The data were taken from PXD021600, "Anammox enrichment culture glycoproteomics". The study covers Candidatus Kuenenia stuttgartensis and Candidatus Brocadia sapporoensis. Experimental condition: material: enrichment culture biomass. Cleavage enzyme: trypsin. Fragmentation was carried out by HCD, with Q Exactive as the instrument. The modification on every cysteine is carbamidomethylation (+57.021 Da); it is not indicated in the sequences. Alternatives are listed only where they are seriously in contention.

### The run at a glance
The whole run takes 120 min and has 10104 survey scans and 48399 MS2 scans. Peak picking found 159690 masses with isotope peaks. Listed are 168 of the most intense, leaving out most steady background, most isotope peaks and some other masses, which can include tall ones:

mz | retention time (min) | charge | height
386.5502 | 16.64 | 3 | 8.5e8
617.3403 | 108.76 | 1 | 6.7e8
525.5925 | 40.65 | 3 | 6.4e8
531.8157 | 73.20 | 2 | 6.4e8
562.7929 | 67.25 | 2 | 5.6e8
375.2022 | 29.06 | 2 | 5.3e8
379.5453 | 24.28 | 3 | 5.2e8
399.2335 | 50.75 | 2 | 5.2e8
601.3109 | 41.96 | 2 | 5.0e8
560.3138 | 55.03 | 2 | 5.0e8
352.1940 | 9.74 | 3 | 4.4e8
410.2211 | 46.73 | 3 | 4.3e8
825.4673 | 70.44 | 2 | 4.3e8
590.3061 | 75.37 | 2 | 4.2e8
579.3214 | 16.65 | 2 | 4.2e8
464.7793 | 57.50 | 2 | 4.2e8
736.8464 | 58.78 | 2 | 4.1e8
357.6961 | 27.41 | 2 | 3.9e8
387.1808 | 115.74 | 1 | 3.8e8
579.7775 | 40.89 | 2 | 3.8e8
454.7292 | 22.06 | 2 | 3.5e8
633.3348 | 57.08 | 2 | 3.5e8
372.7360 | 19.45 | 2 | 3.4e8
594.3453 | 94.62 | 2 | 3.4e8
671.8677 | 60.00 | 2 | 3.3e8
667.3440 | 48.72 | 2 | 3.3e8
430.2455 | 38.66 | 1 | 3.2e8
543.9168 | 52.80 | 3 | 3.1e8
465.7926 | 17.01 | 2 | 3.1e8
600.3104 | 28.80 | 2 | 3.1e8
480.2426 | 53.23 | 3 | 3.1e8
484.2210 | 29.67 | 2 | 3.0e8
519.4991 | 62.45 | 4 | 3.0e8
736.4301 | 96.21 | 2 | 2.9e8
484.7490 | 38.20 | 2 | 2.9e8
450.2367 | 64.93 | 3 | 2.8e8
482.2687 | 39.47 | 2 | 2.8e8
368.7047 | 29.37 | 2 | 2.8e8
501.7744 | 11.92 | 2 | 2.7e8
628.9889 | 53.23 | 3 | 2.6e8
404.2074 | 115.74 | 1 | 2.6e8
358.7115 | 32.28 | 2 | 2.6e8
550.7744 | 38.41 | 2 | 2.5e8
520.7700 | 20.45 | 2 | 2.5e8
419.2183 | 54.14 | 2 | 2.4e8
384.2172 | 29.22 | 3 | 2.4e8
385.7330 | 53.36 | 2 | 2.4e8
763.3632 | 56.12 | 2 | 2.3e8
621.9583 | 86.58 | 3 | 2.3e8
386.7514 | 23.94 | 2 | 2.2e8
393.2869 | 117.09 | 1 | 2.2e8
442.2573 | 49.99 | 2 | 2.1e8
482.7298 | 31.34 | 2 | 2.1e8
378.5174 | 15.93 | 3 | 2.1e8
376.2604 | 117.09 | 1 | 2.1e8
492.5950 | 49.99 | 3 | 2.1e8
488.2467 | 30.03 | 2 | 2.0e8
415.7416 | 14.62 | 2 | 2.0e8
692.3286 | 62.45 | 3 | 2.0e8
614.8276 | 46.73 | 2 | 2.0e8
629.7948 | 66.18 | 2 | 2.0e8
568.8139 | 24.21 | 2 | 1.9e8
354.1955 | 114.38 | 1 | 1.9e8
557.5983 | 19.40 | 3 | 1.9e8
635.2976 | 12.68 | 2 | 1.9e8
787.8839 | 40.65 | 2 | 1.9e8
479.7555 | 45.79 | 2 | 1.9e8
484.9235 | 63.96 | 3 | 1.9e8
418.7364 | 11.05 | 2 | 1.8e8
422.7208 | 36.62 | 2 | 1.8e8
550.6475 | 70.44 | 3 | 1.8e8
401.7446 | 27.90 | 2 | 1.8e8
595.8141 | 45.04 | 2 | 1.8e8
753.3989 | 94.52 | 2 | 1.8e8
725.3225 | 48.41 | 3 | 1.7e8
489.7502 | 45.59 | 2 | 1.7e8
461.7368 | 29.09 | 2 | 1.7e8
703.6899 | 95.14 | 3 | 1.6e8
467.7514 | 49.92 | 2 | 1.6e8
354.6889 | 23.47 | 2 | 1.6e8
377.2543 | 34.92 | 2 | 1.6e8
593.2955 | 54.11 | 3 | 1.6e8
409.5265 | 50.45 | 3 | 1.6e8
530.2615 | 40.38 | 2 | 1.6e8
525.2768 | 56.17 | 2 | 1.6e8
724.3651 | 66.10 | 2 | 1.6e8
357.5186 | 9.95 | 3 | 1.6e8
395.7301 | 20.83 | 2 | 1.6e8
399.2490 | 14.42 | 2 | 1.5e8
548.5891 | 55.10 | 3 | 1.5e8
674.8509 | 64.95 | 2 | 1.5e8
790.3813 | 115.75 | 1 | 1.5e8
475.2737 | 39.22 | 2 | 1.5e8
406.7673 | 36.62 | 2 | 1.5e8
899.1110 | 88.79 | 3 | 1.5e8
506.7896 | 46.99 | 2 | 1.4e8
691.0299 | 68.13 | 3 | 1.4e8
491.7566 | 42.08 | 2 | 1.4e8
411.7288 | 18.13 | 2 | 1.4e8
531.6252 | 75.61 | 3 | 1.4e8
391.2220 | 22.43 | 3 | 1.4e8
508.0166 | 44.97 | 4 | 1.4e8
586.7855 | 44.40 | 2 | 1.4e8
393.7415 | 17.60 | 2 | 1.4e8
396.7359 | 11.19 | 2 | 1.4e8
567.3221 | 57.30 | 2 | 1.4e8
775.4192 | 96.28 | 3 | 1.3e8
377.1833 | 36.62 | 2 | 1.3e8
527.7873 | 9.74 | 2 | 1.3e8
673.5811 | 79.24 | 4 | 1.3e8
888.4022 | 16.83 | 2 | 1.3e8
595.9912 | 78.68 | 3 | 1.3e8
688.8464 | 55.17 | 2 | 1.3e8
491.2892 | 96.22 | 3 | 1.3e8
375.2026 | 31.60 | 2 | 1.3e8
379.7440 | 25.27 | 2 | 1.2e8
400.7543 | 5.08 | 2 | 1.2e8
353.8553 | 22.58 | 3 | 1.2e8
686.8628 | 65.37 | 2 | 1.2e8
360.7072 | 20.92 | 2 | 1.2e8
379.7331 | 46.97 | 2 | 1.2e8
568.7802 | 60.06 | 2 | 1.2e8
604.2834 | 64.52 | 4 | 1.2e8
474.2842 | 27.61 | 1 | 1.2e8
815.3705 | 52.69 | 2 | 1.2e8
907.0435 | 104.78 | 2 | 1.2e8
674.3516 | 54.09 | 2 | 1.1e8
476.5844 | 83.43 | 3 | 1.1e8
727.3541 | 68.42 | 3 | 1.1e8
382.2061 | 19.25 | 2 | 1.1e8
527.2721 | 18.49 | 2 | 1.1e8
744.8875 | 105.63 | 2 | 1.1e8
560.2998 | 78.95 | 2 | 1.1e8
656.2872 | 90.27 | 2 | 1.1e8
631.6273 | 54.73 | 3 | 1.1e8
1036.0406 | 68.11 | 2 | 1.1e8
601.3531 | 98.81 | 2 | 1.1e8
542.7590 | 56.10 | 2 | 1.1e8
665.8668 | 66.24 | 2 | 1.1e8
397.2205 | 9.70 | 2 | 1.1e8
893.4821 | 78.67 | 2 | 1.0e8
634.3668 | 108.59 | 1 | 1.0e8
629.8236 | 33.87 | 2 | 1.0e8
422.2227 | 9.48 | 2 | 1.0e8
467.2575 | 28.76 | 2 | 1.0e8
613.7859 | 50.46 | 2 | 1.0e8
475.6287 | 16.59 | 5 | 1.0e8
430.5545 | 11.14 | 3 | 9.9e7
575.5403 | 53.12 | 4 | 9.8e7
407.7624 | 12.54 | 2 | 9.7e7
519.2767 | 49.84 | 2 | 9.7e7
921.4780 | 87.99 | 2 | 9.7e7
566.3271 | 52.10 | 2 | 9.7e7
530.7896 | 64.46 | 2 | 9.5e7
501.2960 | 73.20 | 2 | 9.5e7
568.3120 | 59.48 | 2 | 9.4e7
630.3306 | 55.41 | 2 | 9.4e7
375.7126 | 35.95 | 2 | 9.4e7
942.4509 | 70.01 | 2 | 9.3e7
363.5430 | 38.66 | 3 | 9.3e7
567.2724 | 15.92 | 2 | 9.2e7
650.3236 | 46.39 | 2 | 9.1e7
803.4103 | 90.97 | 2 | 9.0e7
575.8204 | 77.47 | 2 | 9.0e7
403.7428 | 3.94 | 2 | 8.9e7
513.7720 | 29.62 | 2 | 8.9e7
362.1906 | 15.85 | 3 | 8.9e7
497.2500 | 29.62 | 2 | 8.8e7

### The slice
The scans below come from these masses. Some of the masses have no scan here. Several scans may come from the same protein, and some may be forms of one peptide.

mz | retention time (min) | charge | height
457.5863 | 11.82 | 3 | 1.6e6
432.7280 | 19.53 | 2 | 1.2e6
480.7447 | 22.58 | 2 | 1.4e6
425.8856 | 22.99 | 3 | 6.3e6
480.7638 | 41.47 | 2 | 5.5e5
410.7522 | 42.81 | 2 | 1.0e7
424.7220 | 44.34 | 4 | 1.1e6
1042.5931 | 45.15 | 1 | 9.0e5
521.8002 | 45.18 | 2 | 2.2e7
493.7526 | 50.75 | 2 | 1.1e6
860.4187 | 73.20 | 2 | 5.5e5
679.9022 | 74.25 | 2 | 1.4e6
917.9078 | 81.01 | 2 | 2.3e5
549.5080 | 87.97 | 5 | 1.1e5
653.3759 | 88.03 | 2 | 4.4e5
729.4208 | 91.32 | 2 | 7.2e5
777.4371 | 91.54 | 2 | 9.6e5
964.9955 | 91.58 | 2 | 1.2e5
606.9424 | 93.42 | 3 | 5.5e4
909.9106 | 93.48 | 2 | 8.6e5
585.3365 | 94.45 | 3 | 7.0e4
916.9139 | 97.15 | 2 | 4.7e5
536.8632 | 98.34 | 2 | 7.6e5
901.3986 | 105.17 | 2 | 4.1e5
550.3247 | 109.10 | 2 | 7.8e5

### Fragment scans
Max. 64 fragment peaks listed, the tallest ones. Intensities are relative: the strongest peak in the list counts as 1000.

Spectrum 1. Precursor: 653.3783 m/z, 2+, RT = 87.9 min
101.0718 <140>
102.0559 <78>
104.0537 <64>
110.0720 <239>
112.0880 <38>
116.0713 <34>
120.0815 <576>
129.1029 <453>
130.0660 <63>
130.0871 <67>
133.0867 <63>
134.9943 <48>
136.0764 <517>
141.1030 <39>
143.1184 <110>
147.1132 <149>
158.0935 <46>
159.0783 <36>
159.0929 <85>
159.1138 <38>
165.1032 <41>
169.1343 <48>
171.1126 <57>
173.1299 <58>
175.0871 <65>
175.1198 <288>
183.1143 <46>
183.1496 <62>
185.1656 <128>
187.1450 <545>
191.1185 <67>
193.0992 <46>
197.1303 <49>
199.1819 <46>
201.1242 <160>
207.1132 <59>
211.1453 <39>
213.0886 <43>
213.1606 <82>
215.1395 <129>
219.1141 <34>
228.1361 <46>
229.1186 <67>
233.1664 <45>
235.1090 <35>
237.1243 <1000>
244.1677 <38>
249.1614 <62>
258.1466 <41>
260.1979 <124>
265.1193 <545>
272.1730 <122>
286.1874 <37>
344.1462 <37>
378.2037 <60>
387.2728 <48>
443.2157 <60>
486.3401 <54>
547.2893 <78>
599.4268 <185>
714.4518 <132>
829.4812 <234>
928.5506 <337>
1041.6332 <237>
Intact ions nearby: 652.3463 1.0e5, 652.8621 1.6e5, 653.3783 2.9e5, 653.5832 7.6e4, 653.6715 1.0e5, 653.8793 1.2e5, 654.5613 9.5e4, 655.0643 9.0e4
Labelled peaks:
- 112.09: immonium R-NH3
- 136.08: immonium Y
- 158.09: y1-NH3
- 175.12: y1
- 185.17: int(IV-CO)
- 201.12: int(DL-CO)
- 213.16: int(IV)
- 229.12: int(DL)
- 237.12: a2
- 265.12: b2
- 344.15: int(DDL)
- 378.20: b3
- 387.27: y3
- 443.22: int(IVDD)
- 486.34: y4
- 599.43: y5
- 714.45: y6
- 829.48: y7
- 928.55: y8
- 1041.63: y9
What it could be:
- TYIVDDLVLVR: 99%
From: Na+-translocating membrane potential-generating system MpsC domain-containing protein (KsCSTR_09550, Q1PYZ7, Kuenenia stuttgartiensis)

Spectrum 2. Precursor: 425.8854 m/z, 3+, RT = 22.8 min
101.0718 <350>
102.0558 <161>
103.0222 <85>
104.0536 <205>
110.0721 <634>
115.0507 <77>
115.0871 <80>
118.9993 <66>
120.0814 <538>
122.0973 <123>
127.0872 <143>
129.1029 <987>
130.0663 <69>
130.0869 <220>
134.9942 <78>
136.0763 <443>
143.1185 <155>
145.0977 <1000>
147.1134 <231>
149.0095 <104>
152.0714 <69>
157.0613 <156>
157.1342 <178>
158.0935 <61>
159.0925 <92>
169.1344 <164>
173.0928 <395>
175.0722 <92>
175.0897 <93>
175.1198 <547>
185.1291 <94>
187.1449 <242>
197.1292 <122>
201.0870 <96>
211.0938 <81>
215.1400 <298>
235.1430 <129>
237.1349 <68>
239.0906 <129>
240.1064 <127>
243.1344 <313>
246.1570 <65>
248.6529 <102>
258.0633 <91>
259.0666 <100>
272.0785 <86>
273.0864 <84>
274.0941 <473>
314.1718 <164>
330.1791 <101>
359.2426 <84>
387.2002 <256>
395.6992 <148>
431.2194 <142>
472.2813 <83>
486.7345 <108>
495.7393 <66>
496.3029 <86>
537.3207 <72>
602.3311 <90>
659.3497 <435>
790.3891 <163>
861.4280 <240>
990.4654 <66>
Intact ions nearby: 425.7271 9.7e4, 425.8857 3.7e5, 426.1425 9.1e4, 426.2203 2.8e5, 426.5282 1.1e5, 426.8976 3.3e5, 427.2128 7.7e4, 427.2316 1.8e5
Labelled peaks:
- 102.06: immonium E
- 104.05: immonium M
- 145.10: a2
- 158.09: y1-NH3
- 173.09: b2
- 175.12: y1
- 314.17: int(ALE)
- 330.18: y6²⁺
- 387.20: y3
- 395.70: y7²⁺
- 431.22: y8²⁺
- 486.73: y9-H2O²⁺
- 495.74: y9²⁺
- 602.33: y5
- 659.35: y6
- 790.39: y7
- 861.43: y8
- 990.47: y9
What it could be:
- TALEAMGSKPDR: 99%
From: RidA family protein (KsCSTR_11150, Q1PYJ8, Kuenenia stuttgartiensis)

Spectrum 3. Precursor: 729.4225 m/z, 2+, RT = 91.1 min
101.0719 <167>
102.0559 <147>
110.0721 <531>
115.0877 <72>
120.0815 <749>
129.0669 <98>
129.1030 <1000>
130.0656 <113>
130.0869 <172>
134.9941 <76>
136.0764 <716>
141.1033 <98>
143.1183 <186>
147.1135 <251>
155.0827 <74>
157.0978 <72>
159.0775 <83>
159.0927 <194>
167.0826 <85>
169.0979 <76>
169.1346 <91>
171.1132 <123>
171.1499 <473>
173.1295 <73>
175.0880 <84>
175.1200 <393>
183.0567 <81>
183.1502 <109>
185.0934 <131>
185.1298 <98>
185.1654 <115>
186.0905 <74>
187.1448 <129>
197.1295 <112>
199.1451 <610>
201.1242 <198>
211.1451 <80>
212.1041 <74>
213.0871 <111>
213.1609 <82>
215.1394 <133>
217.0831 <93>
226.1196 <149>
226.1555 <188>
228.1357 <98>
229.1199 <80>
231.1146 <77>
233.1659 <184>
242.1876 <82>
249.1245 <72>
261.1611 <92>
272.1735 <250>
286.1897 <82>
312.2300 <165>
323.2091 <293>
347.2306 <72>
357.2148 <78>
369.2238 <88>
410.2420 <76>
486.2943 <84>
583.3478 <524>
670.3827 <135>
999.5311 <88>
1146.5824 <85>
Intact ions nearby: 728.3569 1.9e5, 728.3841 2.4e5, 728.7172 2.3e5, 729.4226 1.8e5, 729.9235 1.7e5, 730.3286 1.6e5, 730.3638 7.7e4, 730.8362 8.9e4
Labelled peaks:
- 102.06: immonium E
- 120.08: immonium F
- 171.15: a2
- 199.15: b2
- 312.23: b3
- 323.21: int(PPK)
- 410.24: int(SPPK)
- 486.29: y4
- 583.35: y5
- 670.38: y6
- 999.53: y9
What it could be:
- VVLFTLDSPPKLE: 99%
From: Na+-translocating membrane potential-generating system MpsC domain-containing protein (KsCSTR_09550, Q1PYZ7, Kuenenia stuttgartiensis)

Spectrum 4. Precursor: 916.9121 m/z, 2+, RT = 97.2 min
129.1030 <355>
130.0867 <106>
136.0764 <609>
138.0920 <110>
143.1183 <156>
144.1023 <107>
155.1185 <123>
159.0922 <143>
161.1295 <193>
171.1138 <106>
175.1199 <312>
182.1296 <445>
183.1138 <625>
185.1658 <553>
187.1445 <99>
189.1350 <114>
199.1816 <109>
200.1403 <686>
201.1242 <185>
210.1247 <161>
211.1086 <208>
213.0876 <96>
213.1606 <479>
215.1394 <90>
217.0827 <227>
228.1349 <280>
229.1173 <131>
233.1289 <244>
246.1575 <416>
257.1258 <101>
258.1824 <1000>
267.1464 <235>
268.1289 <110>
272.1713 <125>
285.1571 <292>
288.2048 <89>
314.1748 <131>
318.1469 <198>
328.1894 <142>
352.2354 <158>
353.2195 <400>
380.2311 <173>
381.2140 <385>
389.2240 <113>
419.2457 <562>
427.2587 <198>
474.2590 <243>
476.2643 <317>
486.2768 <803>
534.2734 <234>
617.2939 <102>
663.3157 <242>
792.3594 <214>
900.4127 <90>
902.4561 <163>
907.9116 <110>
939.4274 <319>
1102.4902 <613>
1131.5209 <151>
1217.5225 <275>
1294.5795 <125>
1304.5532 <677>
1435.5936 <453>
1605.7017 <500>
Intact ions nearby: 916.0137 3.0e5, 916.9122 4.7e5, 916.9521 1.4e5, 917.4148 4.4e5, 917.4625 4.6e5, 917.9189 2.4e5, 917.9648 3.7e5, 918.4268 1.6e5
Labelled peaks:
- 136.08: immonium Y
- 143.12: int(GL-CO)
- 171.11: int(GL)
- 189.14: y1
- 200.14: a2
- 210.12: b2-H2O
- 211.11: b2-NH3
- 228.13: b2
- 267.15: b3-H2O
- 268.13: b3-NH3
- 285.16: b3
- 288.20: y2
- 380.23: b4-H2O
- 381.21: b4-NH3
- 419.25: y3
- 534.27: y4
- 663.32: y5
- 792.36: y6
- 907.91: p-H2O²⁺
- 939.43: y7
- 1102.49: y8
- 1217.52: y9
- 1304.55: y10
- 1435.59: y11
- 1605.70: y13
What it could be:
- QVGLMSDYFEEDMVR(+14.02): 65%
- QVGLMSDYFEED(+14.02)MVR: 15%
These differ only in where the modification sits.
From: RidA family protein (KsCSTR_11150, Q1PYJ8, Kuenenia stuttgartiensis), if the peptide is right

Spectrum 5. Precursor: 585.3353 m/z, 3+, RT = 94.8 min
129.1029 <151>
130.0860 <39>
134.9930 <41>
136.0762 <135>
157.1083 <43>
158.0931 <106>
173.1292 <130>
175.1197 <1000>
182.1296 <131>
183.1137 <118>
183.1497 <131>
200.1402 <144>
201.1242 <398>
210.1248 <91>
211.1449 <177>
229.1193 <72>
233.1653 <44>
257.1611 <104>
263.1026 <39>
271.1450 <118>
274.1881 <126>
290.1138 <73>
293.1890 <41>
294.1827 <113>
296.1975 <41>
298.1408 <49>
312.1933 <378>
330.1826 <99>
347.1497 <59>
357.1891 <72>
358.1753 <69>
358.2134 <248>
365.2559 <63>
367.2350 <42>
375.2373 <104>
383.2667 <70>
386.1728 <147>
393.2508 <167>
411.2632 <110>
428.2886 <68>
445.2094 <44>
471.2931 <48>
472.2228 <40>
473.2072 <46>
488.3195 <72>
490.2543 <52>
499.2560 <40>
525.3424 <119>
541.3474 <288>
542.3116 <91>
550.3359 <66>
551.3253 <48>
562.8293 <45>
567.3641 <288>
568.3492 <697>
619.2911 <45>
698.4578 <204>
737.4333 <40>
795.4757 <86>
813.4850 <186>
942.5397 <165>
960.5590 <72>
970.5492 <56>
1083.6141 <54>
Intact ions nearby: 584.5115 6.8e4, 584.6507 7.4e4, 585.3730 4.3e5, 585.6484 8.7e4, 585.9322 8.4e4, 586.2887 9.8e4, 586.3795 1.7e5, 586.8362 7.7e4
Labelled peaks:
- 129.10: y1-H2O
- 130.09: y1-NH3
- 257.16: y2-H2O
- 490.25: y4
- 737.43: b7
What it could be:
- GRPLLEAVVESITNQK: 60%
- LLRNALEGDGGRNLVR picked at isotope +1: 5%
The evidence is split between these peptides.
From: Na+-translocating membrane potential-generating system MpsC domain-containing protein (KsCSTR_09550, Q1PYZ7, Kuenenia stuttgartiensis), if the peptide is right

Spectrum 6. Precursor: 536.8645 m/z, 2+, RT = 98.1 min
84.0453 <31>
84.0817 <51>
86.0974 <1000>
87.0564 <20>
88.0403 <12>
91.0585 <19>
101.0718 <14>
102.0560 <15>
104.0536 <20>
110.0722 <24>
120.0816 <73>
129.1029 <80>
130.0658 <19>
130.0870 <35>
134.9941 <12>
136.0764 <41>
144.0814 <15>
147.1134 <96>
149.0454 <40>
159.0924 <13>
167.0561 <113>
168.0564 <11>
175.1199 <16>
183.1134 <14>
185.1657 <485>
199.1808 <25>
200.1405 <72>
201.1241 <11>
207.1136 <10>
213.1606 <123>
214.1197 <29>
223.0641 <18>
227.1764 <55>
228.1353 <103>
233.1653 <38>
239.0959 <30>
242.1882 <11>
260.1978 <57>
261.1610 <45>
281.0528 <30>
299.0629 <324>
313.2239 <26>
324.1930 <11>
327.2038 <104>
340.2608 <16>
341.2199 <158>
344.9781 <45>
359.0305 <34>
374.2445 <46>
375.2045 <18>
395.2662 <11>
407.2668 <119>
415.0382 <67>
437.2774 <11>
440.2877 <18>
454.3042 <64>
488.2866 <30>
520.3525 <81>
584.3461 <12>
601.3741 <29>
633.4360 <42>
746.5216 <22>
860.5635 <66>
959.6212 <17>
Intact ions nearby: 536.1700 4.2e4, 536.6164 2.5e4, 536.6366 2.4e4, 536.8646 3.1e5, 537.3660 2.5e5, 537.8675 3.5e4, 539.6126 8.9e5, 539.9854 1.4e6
Labelled peaks:
- 84.08: immonium K-NH3
- 86.10: immonium L/I
- 87.06: immonium N
- 120.08: immonium F
- 129.10: y1-H2O
- 130.09: y1-NH3
- 147.11: y1
- 185.17: a2
- 199.18: int(LI-CO)
- 200.14: int(NL-CO)
- 213.16: b2
- 214.12: int(VN)
- 227.18: int(LI)
- 228.14: int(NL)
- 233.17: int(IF-CO)
- 242.19: y2-H2O
- 260.20: y2
- 261.16: int(IF)
- 327.20: b3
- 340.26: int(LII)
- 341.22: int(NLI)
- 374.24: int(IIF)
- 407.27: y3
- 440.29: b4
- 454.30: int(NLII)
- 520.35: y4
- 633.44: y5
- 746.52: y6
- 860.56: y7
What it could be:
- IVNLIIFLK: 99%
From: RidA family protein (KsCSTR_11150, Q1PYJ8, Kuenenia stuttgartiensis)

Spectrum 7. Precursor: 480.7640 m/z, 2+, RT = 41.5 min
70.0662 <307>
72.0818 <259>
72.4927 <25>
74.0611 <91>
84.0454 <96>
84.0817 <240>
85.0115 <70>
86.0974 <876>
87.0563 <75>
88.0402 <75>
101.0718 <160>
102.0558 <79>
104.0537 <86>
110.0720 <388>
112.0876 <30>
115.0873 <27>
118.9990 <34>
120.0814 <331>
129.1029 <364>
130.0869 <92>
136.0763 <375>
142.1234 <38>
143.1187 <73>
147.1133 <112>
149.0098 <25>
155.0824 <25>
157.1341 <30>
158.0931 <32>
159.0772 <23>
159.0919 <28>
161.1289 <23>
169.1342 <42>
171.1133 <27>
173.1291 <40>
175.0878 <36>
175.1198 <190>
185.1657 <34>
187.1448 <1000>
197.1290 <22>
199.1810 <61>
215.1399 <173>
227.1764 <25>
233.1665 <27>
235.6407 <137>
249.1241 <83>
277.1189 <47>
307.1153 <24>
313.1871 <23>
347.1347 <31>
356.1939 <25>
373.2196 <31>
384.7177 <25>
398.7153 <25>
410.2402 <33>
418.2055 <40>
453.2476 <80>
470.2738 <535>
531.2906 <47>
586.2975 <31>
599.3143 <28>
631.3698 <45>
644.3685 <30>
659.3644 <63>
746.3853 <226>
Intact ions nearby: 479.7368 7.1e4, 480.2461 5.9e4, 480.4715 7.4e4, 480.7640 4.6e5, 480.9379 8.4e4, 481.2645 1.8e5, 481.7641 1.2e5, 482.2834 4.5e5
Labelled peaks:
- 70.07: immonium P
- 74.06: a1
- 84.05: immonium E-H2O
- 86.10: immonium L/I
- 102.06: immonium E
- 112.09: immonium R-NH3
- 120.08: immonium F
- 158.09: y1-NH3
- 175.12: y1
- 187.14: a2
- 197.13: b2-H2O
- 215.14: b2
- 235.64: y4²⁺
- 249.12: int(FE-CO)
- 277.12: int(FE)
- 356.19: y3-NH3
- 373.22: y3
- 453.25: y4-NH3
- 470.27: y4
- 599.31: y5
- 746.39: y6
What it could be:
- TIFEPPTR: 98%
From: Similar to Rieske 2Fe-2S iron sulfur protein (Cytochrome b6-F complex) (petC, Q1PYR8, Kuenenia stuttgartiensis)

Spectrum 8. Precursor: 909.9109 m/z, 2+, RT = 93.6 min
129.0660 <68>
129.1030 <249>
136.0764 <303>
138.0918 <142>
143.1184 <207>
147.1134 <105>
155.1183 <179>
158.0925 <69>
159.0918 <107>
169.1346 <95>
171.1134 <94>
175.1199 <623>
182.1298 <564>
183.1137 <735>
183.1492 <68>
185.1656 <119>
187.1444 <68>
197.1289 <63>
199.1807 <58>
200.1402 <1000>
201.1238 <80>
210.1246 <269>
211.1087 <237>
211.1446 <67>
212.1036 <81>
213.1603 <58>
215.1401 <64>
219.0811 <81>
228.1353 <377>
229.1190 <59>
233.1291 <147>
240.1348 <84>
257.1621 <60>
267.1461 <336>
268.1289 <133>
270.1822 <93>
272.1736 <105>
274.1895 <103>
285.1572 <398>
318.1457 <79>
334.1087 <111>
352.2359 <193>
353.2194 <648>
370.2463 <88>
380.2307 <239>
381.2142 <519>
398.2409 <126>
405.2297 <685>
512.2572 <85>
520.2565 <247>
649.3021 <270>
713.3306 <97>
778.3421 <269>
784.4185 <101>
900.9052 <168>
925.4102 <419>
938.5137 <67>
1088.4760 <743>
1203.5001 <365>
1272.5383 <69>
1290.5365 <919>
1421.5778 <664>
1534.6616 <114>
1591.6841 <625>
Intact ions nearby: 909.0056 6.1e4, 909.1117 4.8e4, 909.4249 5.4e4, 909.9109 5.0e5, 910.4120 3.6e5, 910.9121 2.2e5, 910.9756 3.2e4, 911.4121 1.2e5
Labelled peaks:
- 136.08: immonium Y
- 143.12: int(GL-CO)
- 158.09: y1-NH3
- 171.11: int(GL)
- 175.12: y1
- 200.14: a2
- 210.12: b2-H2O
- 211.11: b2-NH3
- 219.08: int(MS)
- 228.14: b2
- 257.16: a3
- 267.15: b3-H2O
- 268.13: b3-NH3
- 270.18: int(VGL)
- 274.19: y2
- 285.16: b3
- 334.11: int(MSD)
- 370.25: a4
- 380.23: b4-H2O
- 381.21: b4-NH3
- 398.24: b4
- 405.23: y3
- 512.26: b5-NH3
- 520.26: y4
- 649.30: y5
- 713.33: b7-H2O
- 778.34: y6
- 900.91: p-H2O²⁺
- 925.41: y7
- 1088.48: y8
- 1203.50: y9
- 1290.54: y10
- 1421.58: y11
- 1534.66: y12
- 1591.68: y13
What it could be:
- QVGLMSDYFEEDMVR: 99%
From: RidA family protein (KsCSTR_11150, Q1PYJ8, Kuenenia stuttgartiensis)

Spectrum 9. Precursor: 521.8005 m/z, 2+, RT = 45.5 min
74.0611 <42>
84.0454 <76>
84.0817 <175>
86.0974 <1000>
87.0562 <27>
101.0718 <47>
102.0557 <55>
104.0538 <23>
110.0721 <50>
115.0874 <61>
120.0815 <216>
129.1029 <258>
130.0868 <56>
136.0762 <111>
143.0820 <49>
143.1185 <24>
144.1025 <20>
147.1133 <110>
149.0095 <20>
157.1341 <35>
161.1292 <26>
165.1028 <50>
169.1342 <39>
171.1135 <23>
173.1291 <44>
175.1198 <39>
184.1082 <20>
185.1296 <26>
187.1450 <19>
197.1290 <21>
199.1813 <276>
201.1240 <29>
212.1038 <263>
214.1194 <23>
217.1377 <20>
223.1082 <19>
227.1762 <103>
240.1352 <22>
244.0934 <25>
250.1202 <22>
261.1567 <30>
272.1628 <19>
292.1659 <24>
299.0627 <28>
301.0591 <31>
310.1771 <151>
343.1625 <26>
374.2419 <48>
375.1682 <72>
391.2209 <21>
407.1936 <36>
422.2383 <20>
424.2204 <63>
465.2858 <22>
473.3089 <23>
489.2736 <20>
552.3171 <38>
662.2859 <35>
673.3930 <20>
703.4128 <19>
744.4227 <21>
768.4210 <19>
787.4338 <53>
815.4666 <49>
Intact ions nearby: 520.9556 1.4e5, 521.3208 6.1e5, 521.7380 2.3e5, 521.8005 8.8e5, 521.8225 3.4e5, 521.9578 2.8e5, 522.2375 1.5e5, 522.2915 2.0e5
Labelled peaks:
- 84.05: immonium Q-NH3
- 84.08: immonium K-NH3
- 86.10: immonium L/I
- 87.06: immonium N
- 101.07: immonium Q
- 115.09: a2
- 129.10: y1-H2O
- 130.09: y1-NH3
- 143.08: b2
- 147.11: y1
- 261.16: y2
- 343.16: int(DLN)
- 374.24: y3
- 489.27: y4
- 787.43: y7
What it could be:
- AAIGIQDLNK: 99%
From: RidA family protein (KsCSTR_11150, Q1PYJ8, Kuenenia stuttgartiensis)
Likely interfering peptide: ILAAAEVNIK (2+, m/z 521.32): b2 227.18, y4 473.31, y6 673.39, y7 744.42, y8 815.47

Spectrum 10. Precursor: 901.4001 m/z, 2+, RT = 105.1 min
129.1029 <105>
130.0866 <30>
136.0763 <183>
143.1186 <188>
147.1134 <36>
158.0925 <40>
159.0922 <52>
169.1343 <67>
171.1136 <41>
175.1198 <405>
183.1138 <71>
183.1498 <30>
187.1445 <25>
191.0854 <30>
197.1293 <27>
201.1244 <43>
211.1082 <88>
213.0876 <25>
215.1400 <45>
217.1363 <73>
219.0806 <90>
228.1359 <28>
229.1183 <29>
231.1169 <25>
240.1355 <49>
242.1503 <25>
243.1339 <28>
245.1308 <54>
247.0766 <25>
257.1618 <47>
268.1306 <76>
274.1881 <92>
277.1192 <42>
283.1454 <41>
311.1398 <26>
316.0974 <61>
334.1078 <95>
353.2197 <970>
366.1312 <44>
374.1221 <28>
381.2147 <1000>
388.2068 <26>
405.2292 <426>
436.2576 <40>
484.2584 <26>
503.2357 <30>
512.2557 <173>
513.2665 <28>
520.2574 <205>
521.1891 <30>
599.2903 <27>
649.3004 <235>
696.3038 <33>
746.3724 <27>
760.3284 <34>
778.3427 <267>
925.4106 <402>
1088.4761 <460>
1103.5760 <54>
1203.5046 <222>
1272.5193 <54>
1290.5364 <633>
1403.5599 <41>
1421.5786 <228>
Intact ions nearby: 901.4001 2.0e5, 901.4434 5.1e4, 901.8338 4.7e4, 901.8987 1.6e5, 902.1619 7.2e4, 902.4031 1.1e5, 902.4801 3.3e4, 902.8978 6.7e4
Relative to scan 8, the neutral mass is about 17.02 Da lighter. Recurring here: that scan's y4, y5, y6, y7, y8, y9, y10 and y11. Shifted by that mass: scan 8's b2 to 211.11, b3 to 268.13, b4 to 381.21.
Labelled peaks:
- 136.08: immonium Y
- 143.12: int(GL-CO)
- 158.09: y1-NH3
- 171.11: int(GL)
- 175.12: y1
- 183.11: a2
- 191.09: int(MS-CO)
- 211.11: b2
- 217.14: int(LM-CO)
- 219.08: int(MS)
- 231.12: int(MV)
- 240.14: a3
- 245.13: int(LM)
- 247.08: int(DM)
- 257.16: y2-NH3
- 268.13: b3
- 274.19: y2
- 277.12: int(FE)
- 283.15: int(YF-CO)
- 311.14: int(YF)
- 316.10: int(MSD-H2O)
- 334.11: int(MSD)
- 353.22: a4
- 366.13: int(SDY)
- 374.12: int(EED)
- 381.21: b4
- 388.21: y3-NH3
- 405.23: y3
- 484.26: a5
- 503.24: y4-NH3
- 512.26: b5
- 520.26: y4
- 521.19: int(FEED)
- 599.29: b6
- 649.30: y5
- 696.30: b7-H2O
- 760.33: y6-H2O
- 778.34: y6
- 925.41: y7
- 1088.48: y8
- 1203.50: y9
- 1272.52: y10-H2O
- 1290.54: y10
- 1403.56: y11-H2O
- 1421.58: y11
What it could be:
- (-17.03)-QVGLMSDYFEEDMVR: 99%
From: RidA family protein (KsCSTR_11150, Q1PYJ8, Kuenenia stuttgartiensis)

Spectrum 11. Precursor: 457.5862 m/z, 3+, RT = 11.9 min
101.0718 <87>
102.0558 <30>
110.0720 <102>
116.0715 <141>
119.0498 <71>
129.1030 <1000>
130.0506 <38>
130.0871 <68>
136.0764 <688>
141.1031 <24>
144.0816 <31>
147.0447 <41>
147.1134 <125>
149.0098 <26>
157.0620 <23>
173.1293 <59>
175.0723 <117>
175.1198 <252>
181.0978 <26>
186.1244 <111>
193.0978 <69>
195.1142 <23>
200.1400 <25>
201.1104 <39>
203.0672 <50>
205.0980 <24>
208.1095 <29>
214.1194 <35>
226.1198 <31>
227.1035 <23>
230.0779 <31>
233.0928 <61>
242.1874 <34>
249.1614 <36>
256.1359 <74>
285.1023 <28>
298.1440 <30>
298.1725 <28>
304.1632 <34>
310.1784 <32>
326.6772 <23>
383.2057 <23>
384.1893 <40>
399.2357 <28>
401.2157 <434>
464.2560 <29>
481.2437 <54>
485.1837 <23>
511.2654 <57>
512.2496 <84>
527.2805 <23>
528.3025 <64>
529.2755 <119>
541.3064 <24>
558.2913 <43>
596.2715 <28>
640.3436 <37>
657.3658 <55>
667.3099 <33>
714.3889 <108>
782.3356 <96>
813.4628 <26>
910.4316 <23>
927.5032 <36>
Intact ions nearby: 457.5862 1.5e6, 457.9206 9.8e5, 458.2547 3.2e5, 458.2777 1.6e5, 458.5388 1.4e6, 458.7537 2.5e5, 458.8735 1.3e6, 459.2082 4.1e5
Labelled peaks:
- 101.07: immonium Q
- 102.06: immonium E
- 175.07: a2
- 175.12: y1
- 201.11: y3²⁺
- 203.07: b2
- 256.14: y4-H2O²⁺
- 298.14: b3-H2O
- 304.16: y2
- 383.21: y3-H2O
- 384.19: y3-NH3
- 399.24: int(KNVG)
- 401.22: y3
- 464.26: y8²⁺
- 511.27: y4-H2O
- 512.25: y4-NH3
- 528.30: y9²⁺
- 529.28: y4
- 558.29: b5
- 640.34: y5-NH3
- 657.37: b6
- 813.46: y7
- 927.50: y8
What it could be:
- DSLKNVGKQPER: 99%
From: RidA family protein (KsCSTR_11150, Q1PYJ8, Kuenenia stuttgartiensis)

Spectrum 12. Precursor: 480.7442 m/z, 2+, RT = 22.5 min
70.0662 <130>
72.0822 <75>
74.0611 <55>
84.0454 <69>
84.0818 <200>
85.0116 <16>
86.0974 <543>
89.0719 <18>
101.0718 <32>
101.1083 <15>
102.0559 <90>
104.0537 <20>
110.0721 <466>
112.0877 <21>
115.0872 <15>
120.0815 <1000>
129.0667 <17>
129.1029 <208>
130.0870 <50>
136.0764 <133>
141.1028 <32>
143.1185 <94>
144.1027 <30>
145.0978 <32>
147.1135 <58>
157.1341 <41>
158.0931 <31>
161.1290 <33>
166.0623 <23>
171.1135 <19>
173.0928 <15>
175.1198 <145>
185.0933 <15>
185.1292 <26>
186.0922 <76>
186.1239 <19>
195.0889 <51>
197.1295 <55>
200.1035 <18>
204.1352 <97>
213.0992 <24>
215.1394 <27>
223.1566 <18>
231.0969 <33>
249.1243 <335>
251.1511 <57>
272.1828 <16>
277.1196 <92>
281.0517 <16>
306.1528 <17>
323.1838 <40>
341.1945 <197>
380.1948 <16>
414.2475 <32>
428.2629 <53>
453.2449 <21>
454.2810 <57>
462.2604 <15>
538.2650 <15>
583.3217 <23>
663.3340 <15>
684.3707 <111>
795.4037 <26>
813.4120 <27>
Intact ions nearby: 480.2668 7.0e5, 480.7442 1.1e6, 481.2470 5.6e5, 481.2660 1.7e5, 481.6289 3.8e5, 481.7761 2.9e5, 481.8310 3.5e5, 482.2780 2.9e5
Labelled peaks:
- 84.05: immonium E-H2O
- 84.08: immonium K-NH3
- 86.10: immonium L/I
- 101.11: immonium K
- 102.06: immonium E
- 120.08: immonium F
- 129.10: y1-H2O
- 130.09: y1-NH3
- 136.08: immonium Y
- 143.12: int(LG-CO)
- 147.11: y1
- 171.11: int(LG)
- 186.12: y2-H2O
- 204.14: y2
- 249.12: a2
- 277.12: b2
- 684.37: y6
- 795.40: y7-H2O
- 813.41: y7
What it could be:
- FEYLGFGK: 40%
From: Putative flavonol sulfotransferase (KsCSTR_39800, Q1PUF6, Kuenenia stuttgartiensis), if the peptide is right

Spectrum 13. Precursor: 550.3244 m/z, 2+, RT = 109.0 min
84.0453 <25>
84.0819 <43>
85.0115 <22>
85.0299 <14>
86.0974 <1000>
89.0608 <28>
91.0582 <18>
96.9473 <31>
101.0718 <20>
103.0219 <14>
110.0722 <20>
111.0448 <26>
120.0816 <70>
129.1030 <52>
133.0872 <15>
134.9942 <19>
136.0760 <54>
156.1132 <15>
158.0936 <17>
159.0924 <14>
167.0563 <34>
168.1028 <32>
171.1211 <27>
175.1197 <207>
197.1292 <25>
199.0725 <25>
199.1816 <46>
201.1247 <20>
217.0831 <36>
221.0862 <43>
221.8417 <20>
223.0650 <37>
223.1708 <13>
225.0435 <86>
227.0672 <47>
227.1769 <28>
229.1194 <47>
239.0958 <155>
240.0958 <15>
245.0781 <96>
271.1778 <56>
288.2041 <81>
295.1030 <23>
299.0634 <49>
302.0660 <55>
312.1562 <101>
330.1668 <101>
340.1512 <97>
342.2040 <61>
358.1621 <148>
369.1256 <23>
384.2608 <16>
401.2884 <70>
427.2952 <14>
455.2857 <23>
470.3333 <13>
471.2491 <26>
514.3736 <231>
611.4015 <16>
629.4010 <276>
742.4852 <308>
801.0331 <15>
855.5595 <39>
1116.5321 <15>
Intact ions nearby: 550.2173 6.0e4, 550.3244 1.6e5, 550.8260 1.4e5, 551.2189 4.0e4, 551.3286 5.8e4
Labelled peaks:
- 86.10: immonium L/I
- 158.09: y1-NH3
- 175.12: y1
- 199.18: int(LL-CO)
- 201.12: int(LD-CO)
- 217.08: a2
- 227.07: b2-H2O
- 227.18: int(LL)
- 229.12: int(LD)
- 245.08: b2
- 271.18: y2-NH3
- 288.20: y2
- 330.17: a3
- 340.15: b3-H2O
- 342.20: int(LLD)
- 358.16: b3
- 384.26: y3-NH3
- 401.29: y3
- 455.29: int(LLDL)
- 471.25: b4
- 514.37: y4
- 629.40: y5
- 742.49: y6
What it could be:
- (+27.99)-DTLLDLILR: 80%
- DT(+27.99)LLDLILR: 5%
These differ only in where the modification sits.
From: RidA family protein (KsCSTR_11150, Q1PYJ8, Kuenenia stuttgartiensis)

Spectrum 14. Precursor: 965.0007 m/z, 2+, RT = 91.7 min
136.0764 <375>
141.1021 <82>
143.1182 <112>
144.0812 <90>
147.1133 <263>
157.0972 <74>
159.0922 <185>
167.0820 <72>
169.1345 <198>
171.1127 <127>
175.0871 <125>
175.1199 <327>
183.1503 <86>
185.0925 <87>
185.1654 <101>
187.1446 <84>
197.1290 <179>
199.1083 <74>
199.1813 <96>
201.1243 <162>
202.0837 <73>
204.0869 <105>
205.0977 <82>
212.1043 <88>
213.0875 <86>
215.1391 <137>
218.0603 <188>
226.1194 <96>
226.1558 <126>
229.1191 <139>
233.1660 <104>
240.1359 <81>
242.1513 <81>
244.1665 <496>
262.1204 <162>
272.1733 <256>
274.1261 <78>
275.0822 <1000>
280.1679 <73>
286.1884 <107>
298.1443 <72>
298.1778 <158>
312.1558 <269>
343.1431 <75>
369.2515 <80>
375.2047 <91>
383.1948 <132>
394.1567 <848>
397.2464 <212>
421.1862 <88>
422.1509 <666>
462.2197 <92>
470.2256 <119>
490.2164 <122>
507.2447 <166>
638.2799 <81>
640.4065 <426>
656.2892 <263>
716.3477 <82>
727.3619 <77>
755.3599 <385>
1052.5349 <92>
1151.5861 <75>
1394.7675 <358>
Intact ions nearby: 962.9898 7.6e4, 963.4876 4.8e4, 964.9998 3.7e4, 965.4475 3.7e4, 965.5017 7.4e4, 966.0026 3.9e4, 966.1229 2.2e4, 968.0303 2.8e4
Labelled peaks:
- 147.11: y1
- 218.06: b2
- 226.16: y2-H2O
- 244.17: y2
- 262.12: int(GGF)
- 275.08: b3
- 280.17: int(PSL-H2O)
- 298.18: int(PSL)
- 312.16: int(PVD)
- 375.20: int(GGFI)
- 383.19: int(PVDA)
- 394.16: a4
- 397.25: int(VPSL)
- 422.15: b4
- 470.23: int(PVDAS)
- 640.41: y6
- 1394.77: y14
What it could be:
- CGGFIPVDASGEVPSLVPK: 85%
From: RidA family protein (KsCSTR_11150, Q1PYJ8, Kuenenia stuttgartiensis)

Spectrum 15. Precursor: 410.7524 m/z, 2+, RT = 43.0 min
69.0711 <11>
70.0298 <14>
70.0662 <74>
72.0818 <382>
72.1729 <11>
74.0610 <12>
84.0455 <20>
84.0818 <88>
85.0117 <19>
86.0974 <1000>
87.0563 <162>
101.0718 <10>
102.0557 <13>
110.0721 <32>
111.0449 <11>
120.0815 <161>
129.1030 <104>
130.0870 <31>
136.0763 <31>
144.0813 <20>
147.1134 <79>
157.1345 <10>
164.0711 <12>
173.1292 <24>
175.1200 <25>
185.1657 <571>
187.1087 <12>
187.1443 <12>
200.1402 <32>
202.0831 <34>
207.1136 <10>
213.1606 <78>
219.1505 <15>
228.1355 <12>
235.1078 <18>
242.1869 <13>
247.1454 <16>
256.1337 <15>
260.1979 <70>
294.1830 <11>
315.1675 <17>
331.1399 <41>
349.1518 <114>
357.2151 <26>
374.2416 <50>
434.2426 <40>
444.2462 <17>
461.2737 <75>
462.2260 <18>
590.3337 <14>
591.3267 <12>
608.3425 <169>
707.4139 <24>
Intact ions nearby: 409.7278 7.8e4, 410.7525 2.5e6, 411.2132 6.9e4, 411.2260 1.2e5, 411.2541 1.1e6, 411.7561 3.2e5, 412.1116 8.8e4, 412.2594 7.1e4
Labelled peaks:
- 72.08: immonium V
- 84.08: immonium K-NH3
- 86.10: immonium L/I
- 87.06: immonium N
- 120.08: immonium F
- 129.10: y1-H2O
- 130.09: y1-NH3
- 147.11: y1
- 185.17: a2
- 200.14: int(NL-CO)
- 202.08: int(SN)
- 207.11: int(FS-CO)
- 213.16: b2
- 219.15: int(VF-CO)
- 228.14: int(NL)
- 235.11: int(FS)
- 242.19: y2-H2O
- 247.15: int(VF)
- 260.20: y2
- 315.17: int(SNL)
- 331.14: int(FSN-H2O)
- 349.15: int(FSN)
- 357.22: y3-NH3
- 374.24: y3
- 444.25: y4-NH3
- 461.27: y4
- 590.33: y5-H2O
- 608.34: y5
- 707.41: y6
What it could be:
- LVFSNLK: 99%
From: RidA family protein (KsCSTR_11150, Q1PYJ8, Kuenenia stuttgartiensis)

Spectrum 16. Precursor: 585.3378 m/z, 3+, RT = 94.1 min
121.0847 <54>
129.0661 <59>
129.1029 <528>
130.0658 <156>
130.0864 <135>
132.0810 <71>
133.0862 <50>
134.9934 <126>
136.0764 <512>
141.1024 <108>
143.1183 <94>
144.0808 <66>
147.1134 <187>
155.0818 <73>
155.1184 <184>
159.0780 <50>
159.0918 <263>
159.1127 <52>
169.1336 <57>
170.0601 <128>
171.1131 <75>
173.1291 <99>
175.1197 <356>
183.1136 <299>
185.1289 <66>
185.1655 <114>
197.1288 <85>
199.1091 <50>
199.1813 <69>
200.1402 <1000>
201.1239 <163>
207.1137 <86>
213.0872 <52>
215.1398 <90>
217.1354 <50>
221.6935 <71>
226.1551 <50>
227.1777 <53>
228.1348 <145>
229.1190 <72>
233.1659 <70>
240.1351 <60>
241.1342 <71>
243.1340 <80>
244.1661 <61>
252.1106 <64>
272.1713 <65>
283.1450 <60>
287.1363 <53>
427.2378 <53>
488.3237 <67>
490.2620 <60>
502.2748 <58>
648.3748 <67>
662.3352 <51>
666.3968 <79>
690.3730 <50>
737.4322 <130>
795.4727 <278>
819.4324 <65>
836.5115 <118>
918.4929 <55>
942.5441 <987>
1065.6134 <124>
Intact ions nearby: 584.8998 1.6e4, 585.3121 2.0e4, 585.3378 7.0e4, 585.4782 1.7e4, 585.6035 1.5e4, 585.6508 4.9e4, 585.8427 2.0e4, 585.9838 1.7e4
Labelled peaks:
- 129.10: y1-H2O
- 130.09: y1-NH3
- 147.11: y1
- 490.26: y4
- 648.37: b6-H2O
- 666.40: b6
- 690.37: y6
- 737.43: b7
- 819.43: y7
- 836.51: b8
- 918.49: y8
What it could be:
- GRPLLEAVVESITNQK: 90%
From: Na+-translocating membrane potential-generating system MpsC domain-containing protein (KsCSTR_09550, Q1PYZ7, Kuenenia stuttgartiensis)

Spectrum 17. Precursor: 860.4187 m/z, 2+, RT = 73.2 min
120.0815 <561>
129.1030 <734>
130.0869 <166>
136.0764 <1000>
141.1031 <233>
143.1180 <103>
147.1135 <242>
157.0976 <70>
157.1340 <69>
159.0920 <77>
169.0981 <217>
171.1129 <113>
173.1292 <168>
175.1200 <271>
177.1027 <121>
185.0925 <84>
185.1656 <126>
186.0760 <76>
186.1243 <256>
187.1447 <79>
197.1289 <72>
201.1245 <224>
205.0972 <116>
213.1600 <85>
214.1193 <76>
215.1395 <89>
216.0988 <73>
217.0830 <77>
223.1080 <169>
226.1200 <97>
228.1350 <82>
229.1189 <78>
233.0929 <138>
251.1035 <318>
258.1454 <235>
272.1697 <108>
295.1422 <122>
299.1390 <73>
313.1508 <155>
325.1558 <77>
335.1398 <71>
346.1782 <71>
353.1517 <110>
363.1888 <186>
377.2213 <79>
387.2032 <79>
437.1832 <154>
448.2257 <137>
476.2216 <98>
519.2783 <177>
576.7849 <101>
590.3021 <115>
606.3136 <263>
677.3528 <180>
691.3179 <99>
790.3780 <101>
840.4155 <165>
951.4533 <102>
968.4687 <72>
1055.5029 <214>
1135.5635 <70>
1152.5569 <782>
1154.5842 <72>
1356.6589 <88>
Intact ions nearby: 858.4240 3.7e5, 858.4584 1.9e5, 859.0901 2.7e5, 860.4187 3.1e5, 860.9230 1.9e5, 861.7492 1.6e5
Labelled peaks:
- 120.08: immonium F
- 129.10: y1-H2O
- 130.09: y1-NH3
- 136.08: immonium Y
- 143.12: int(IG-CO)
- 147.11: y1
- 157.10: int(GV)
- 171.11: int(IG)
- 173.13: int(SI-CO)
- 177.10: int(GF-CO)
- 185.09: int(PS)
- 201.12: int(SI)
- 205.10: int(GF)
- 216.10: int(SQ)
- 217.08: int(SE)
- 223.11: a2
- 233.09: b2-H2O
- 251.10: b2
- 258.15: y2-H2O
- 295.14: int(PSQ-H2O)
- 313.15: int(PSQ)
- 346.18: b3-H2O
- 363.19: y3
- 476.22: y9-NH3²⁺
- 519.28: y5
- 576.78: y11²⁺
- 606.31: y6
- 677.35: y7
- 840.42: y8
- 951.45: y9-NH3
- 968.47: y9
- 1055.50: y10
- 1152.56: y11
- 1356.66: y13
What it could be:
- YSIGFPSQYASGVSEK: 99%
From: Similar to Rieske 2Fe-2S iron sulfur protein (Cytochrome b6-F complex) (petC, Q1PYR8, Kuenenia stuttgartiensis)

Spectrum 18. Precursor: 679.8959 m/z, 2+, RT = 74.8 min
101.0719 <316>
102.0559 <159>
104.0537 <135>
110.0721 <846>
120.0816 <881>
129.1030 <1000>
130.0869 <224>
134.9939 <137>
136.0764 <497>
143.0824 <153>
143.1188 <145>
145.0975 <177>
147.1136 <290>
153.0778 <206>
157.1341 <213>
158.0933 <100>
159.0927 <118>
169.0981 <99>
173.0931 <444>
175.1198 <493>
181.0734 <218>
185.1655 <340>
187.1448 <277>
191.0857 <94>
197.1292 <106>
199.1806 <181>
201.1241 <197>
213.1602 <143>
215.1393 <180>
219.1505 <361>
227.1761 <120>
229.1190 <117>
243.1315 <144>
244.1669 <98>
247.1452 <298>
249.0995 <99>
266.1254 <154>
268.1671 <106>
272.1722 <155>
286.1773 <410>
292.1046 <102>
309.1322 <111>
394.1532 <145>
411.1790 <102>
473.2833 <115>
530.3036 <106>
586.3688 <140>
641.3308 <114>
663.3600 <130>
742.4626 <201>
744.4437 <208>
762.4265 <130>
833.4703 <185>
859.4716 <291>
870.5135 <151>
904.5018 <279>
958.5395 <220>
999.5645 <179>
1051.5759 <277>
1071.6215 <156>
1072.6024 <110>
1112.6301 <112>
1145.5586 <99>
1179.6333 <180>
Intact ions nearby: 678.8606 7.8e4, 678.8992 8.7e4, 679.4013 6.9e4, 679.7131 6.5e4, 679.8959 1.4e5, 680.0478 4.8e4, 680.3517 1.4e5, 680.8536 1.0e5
Labelled peaks:
- 101.07: immonium Q
- 102.06: immonium E
- 120.08: immonium F
- 158.09: y1-NH3
- 175.12: y1
- 219.15: a2
- 247.15: b2
- 473.28: y4
- 586.37: y5
- 742.46: y7
- 870.51: y8
- 999.56: y9
- 1112.63: y10
What it could be:
- FVIEQGVIGQIR: 99%
From: Putative NADP-dependent glyceraldehyde-3-phosphate dehydrogenase GapN (gapN, Q1Q2M7, Kuenenia stuttgartiensis)

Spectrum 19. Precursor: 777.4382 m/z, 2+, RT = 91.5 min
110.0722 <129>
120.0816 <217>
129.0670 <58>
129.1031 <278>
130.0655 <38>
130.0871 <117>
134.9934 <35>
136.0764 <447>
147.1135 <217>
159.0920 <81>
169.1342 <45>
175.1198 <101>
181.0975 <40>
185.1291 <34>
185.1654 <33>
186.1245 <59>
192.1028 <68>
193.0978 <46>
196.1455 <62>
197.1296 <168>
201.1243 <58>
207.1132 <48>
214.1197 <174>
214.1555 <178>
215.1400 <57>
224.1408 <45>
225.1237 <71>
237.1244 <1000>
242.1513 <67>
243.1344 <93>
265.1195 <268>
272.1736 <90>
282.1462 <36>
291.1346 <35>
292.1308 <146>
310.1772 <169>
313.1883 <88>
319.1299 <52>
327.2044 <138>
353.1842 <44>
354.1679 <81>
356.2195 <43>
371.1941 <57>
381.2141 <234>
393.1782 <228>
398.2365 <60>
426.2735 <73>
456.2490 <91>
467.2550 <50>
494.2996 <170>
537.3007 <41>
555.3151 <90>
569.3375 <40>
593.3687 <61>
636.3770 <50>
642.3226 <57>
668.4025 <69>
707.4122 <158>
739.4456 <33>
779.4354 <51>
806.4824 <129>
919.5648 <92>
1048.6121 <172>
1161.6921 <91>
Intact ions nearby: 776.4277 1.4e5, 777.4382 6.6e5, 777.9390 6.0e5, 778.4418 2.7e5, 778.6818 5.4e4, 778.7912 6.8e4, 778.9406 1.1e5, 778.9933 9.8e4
Labelled peaks:
- 129.10: y1-H2O
- 130.09: y1-NH3
- 136.08: immonium Y
- 147.11: y1
- 185.13: int(IA)
- 186.12: int(VN-CO)
- 214.12: int(VN)
- 214.16: int(QI-CO)
- 215.14: int(IE-CO)
- 225.12: int(IE-H2O)
- 237.12: a2
- 242.15: int(QI)
- 243.13: int(IE)
- 265.12: b2
- 292.13: int(YQ)
- 310.18: y2
- 313.19: int(VNV)
- 327.20: int(LVN)
- 353.18: int(QIE-H2O)
- 356.22: int(IEL)
- 371.19: int(QIE)
- 381.21: y3
- 393.18: b3
- 426.27: int(LVNV)
- 456.25: int(ELVN)
- 494.30: y4
- 593.37: y5
- 636.38: y11-H2O²⁺
- 707.41: y6
- 806.48: y7
- 919.56: y8
- 1048.61: y9
- 1161.69: y10
What it could be:
- TYQIELVNVIAYK: 99%
From: RidA family protein (KsCSTR_11150, Q1PYJ8, Kuenenia stuttgartiensis)

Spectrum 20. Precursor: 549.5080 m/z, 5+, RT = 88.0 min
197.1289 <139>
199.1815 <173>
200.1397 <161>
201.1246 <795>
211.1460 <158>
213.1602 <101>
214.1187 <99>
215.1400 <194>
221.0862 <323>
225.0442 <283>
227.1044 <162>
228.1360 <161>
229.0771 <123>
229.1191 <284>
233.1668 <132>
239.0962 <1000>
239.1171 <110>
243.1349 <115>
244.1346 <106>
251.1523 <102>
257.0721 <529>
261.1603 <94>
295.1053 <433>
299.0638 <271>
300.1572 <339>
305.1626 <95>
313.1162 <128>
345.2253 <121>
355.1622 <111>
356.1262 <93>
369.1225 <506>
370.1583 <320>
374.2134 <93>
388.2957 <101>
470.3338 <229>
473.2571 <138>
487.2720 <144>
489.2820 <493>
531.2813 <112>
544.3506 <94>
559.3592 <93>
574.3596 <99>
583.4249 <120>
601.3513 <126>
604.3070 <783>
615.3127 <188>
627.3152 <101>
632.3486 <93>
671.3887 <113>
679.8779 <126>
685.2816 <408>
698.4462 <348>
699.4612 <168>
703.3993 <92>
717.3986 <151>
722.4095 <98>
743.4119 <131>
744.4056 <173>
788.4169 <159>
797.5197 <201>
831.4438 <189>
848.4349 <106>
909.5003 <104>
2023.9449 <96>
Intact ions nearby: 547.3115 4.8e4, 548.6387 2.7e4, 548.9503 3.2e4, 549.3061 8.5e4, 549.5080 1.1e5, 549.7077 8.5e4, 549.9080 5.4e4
Labelled peaks: nothing assigned
What it could be: no reliable match

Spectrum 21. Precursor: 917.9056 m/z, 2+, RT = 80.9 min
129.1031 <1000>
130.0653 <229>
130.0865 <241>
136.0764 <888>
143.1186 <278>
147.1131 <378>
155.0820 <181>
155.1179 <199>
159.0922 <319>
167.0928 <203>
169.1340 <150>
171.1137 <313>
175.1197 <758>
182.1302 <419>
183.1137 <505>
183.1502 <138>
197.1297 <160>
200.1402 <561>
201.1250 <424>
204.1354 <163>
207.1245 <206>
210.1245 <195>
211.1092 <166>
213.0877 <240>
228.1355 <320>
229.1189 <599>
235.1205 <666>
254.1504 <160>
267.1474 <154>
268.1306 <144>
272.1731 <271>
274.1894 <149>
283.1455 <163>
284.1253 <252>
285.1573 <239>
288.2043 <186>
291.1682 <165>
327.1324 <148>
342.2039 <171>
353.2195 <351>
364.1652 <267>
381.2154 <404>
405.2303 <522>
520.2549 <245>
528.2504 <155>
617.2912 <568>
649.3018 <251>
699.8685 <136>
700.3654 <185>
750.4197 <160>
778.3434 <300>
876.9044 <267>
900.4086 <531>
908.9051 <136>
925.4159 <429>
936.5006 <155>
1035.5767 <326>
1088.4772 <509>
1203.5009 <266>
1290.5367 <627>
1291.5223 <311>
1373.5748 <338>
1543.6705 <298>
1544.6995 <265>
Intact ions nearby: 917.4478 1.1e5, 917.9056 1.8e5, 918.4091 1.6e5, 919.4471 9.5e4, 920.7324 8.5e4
Relative to scan 8, this peptide measures about 15.99 Da heavier. The peaks in common include scan 8's y3, y4, y5, y6, y7, y8, y9 and y10.
Labelled peaks:
- 136.08: immonium Y
- 175.12: y1
- 200.14: a2
- 210.12: b2-H2O
- 211.11: b2-NH3
- 228.14: b2
- 267.15: b3-H2O
- 268.13: b3-NH3
- 274.19: y2
- 285.16: b3
- 381.22: b4-NH3
- 405.23: y3
- 520.25: y4
- 528.25: b5-NH3
- 649.30: y5
- 778.34: y6
- 908.91: p-H2O²⁺
- 925.42: y7
- 1088.48: y8
- 1203.50: y9
- 1290.54: y10
- 1373.57: y11-CH4SO
What it could be:
- QVGLM(+15.99)SDYFEEDMVR: 99%
From: RidA family protein (KsCSTR_11150, Q1PYJ8, Kuenenia stuttgartiensis)

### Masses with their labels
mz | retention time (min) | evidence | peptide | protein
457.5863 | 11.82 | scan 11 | DSLKNVGKQPER | RidA family protein (Q1PYJ8)
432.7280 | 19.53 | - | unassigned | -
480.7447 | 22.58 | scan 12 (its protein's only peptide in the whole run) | FEYLGFGK (only a guess) | Putative flavonol sulfotransferase (Q1PUF6), if the peptide is right (rests on one peptide)
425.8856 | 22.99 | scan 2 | TALEAMGSKPDR | RidA family protein (Q1PYJ8)
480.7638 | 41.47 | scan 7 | TIFEPPTR | petC
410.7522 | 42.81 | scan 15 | LVFSNLK | RidA family protein (Q1PYJ8)
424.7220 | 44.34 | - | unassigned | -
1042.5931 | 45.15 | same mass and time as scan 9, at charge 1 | AAIGIQDLNK | RidA family protein (Q1PYJ8)
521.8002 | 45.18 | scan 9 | AAIGIQDLNK | RidA family protein (Q1PYJ8)
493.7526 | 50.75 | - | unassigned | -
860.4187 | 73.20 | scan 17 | YSIGFPSQYASGVSEK | petC
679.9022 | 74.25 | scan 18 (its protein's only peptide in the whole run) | FVIEQGVIGQIR | gapN (rests on one peptide)
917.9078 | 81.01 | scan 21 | QVGLM(+15.99)SDYFEEDMVR | RidA family protein (Q1PYJ8)
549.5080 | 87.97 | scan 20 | unassigned | -
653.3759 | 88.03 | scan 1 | TYIVDDLVLVR | Na+-translocating membrane potential-generating system MpsC domain-containing protein (Q1PYZ7)
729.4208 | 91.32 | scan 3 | VVLFTLDSPPKLE | Na+-translocating membrane potential-generating system MpsC domain-containing protein (Q1PYZ7)
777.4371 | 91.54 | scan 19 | TYQIELVNVIAYK | RidA family protein (Q1PYJ8)
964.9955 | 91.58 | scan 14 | CGGFIPVDASGEVPSLVPK | RidA family protein (Q1PYJ8)
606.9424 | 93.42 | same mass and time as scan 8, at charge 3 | QVGLMSDYFEEDMVR | RidA family protein (Q1PYJ8)
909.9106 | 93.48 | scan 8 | QVGLMSDYFEEDMVR | RidA family protein (Q1PYJ8)
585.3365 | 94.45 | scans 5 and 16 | GRPLLEAVVESITNQK | Na+-translocating membrane potential-generating system MpsC domain-containing protein (Q1PYZ7)
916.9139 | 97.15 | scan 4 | QVGLMSDYFEEDMVR(+14.02) (uncertain) | RidA family protein (Q1PYJ8), if the peptide is right
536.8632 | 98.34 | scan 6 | IVNLIIFLK | RidA family protein (Q1PYJ8)
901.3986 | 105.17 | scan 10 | (-17.03)-QVGLMSDYFEEDMVR | RidA family protein (Q1PYJ8)
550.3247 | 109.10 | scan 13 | (+27.99)-DTLLDLILR (site uncertain) | RidA family protein (Q1PYJ8)

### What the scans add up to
- Scans 1, 3 and 16: 3 peptides of Na+-translocating membrane potential-generating system MpsC domain-containing protein (KsCSTR_09550, Q1PYZ7, Kuenenia stuttgartiensis). These scans cover residues 33-43, 79-94 and 110-122 of its 122 residues. Scan 5 may belong here too.
- Scans 2, 6, 8, 9, 10, 11, 13, 14, 15, 19 and 21: 9 peptides of RidA family protein (KsCSTR_11150, Q1PYJ8, Kuenenia stuttgartiensis). These scans cover residues 26-61, 72-90, 95-122 and 145-167 of its 170 residues. Scan 4 may belong here too.
- Scans 7 and 17: 2 peptides of Similar to Rieske 2Fe-2S iron sulfur protein (Cytochrome b6-F complex) (petC, Q1PYR8, Kuenenia stuttgartiensis). These scans cover residues 45-68 of its 168 residues.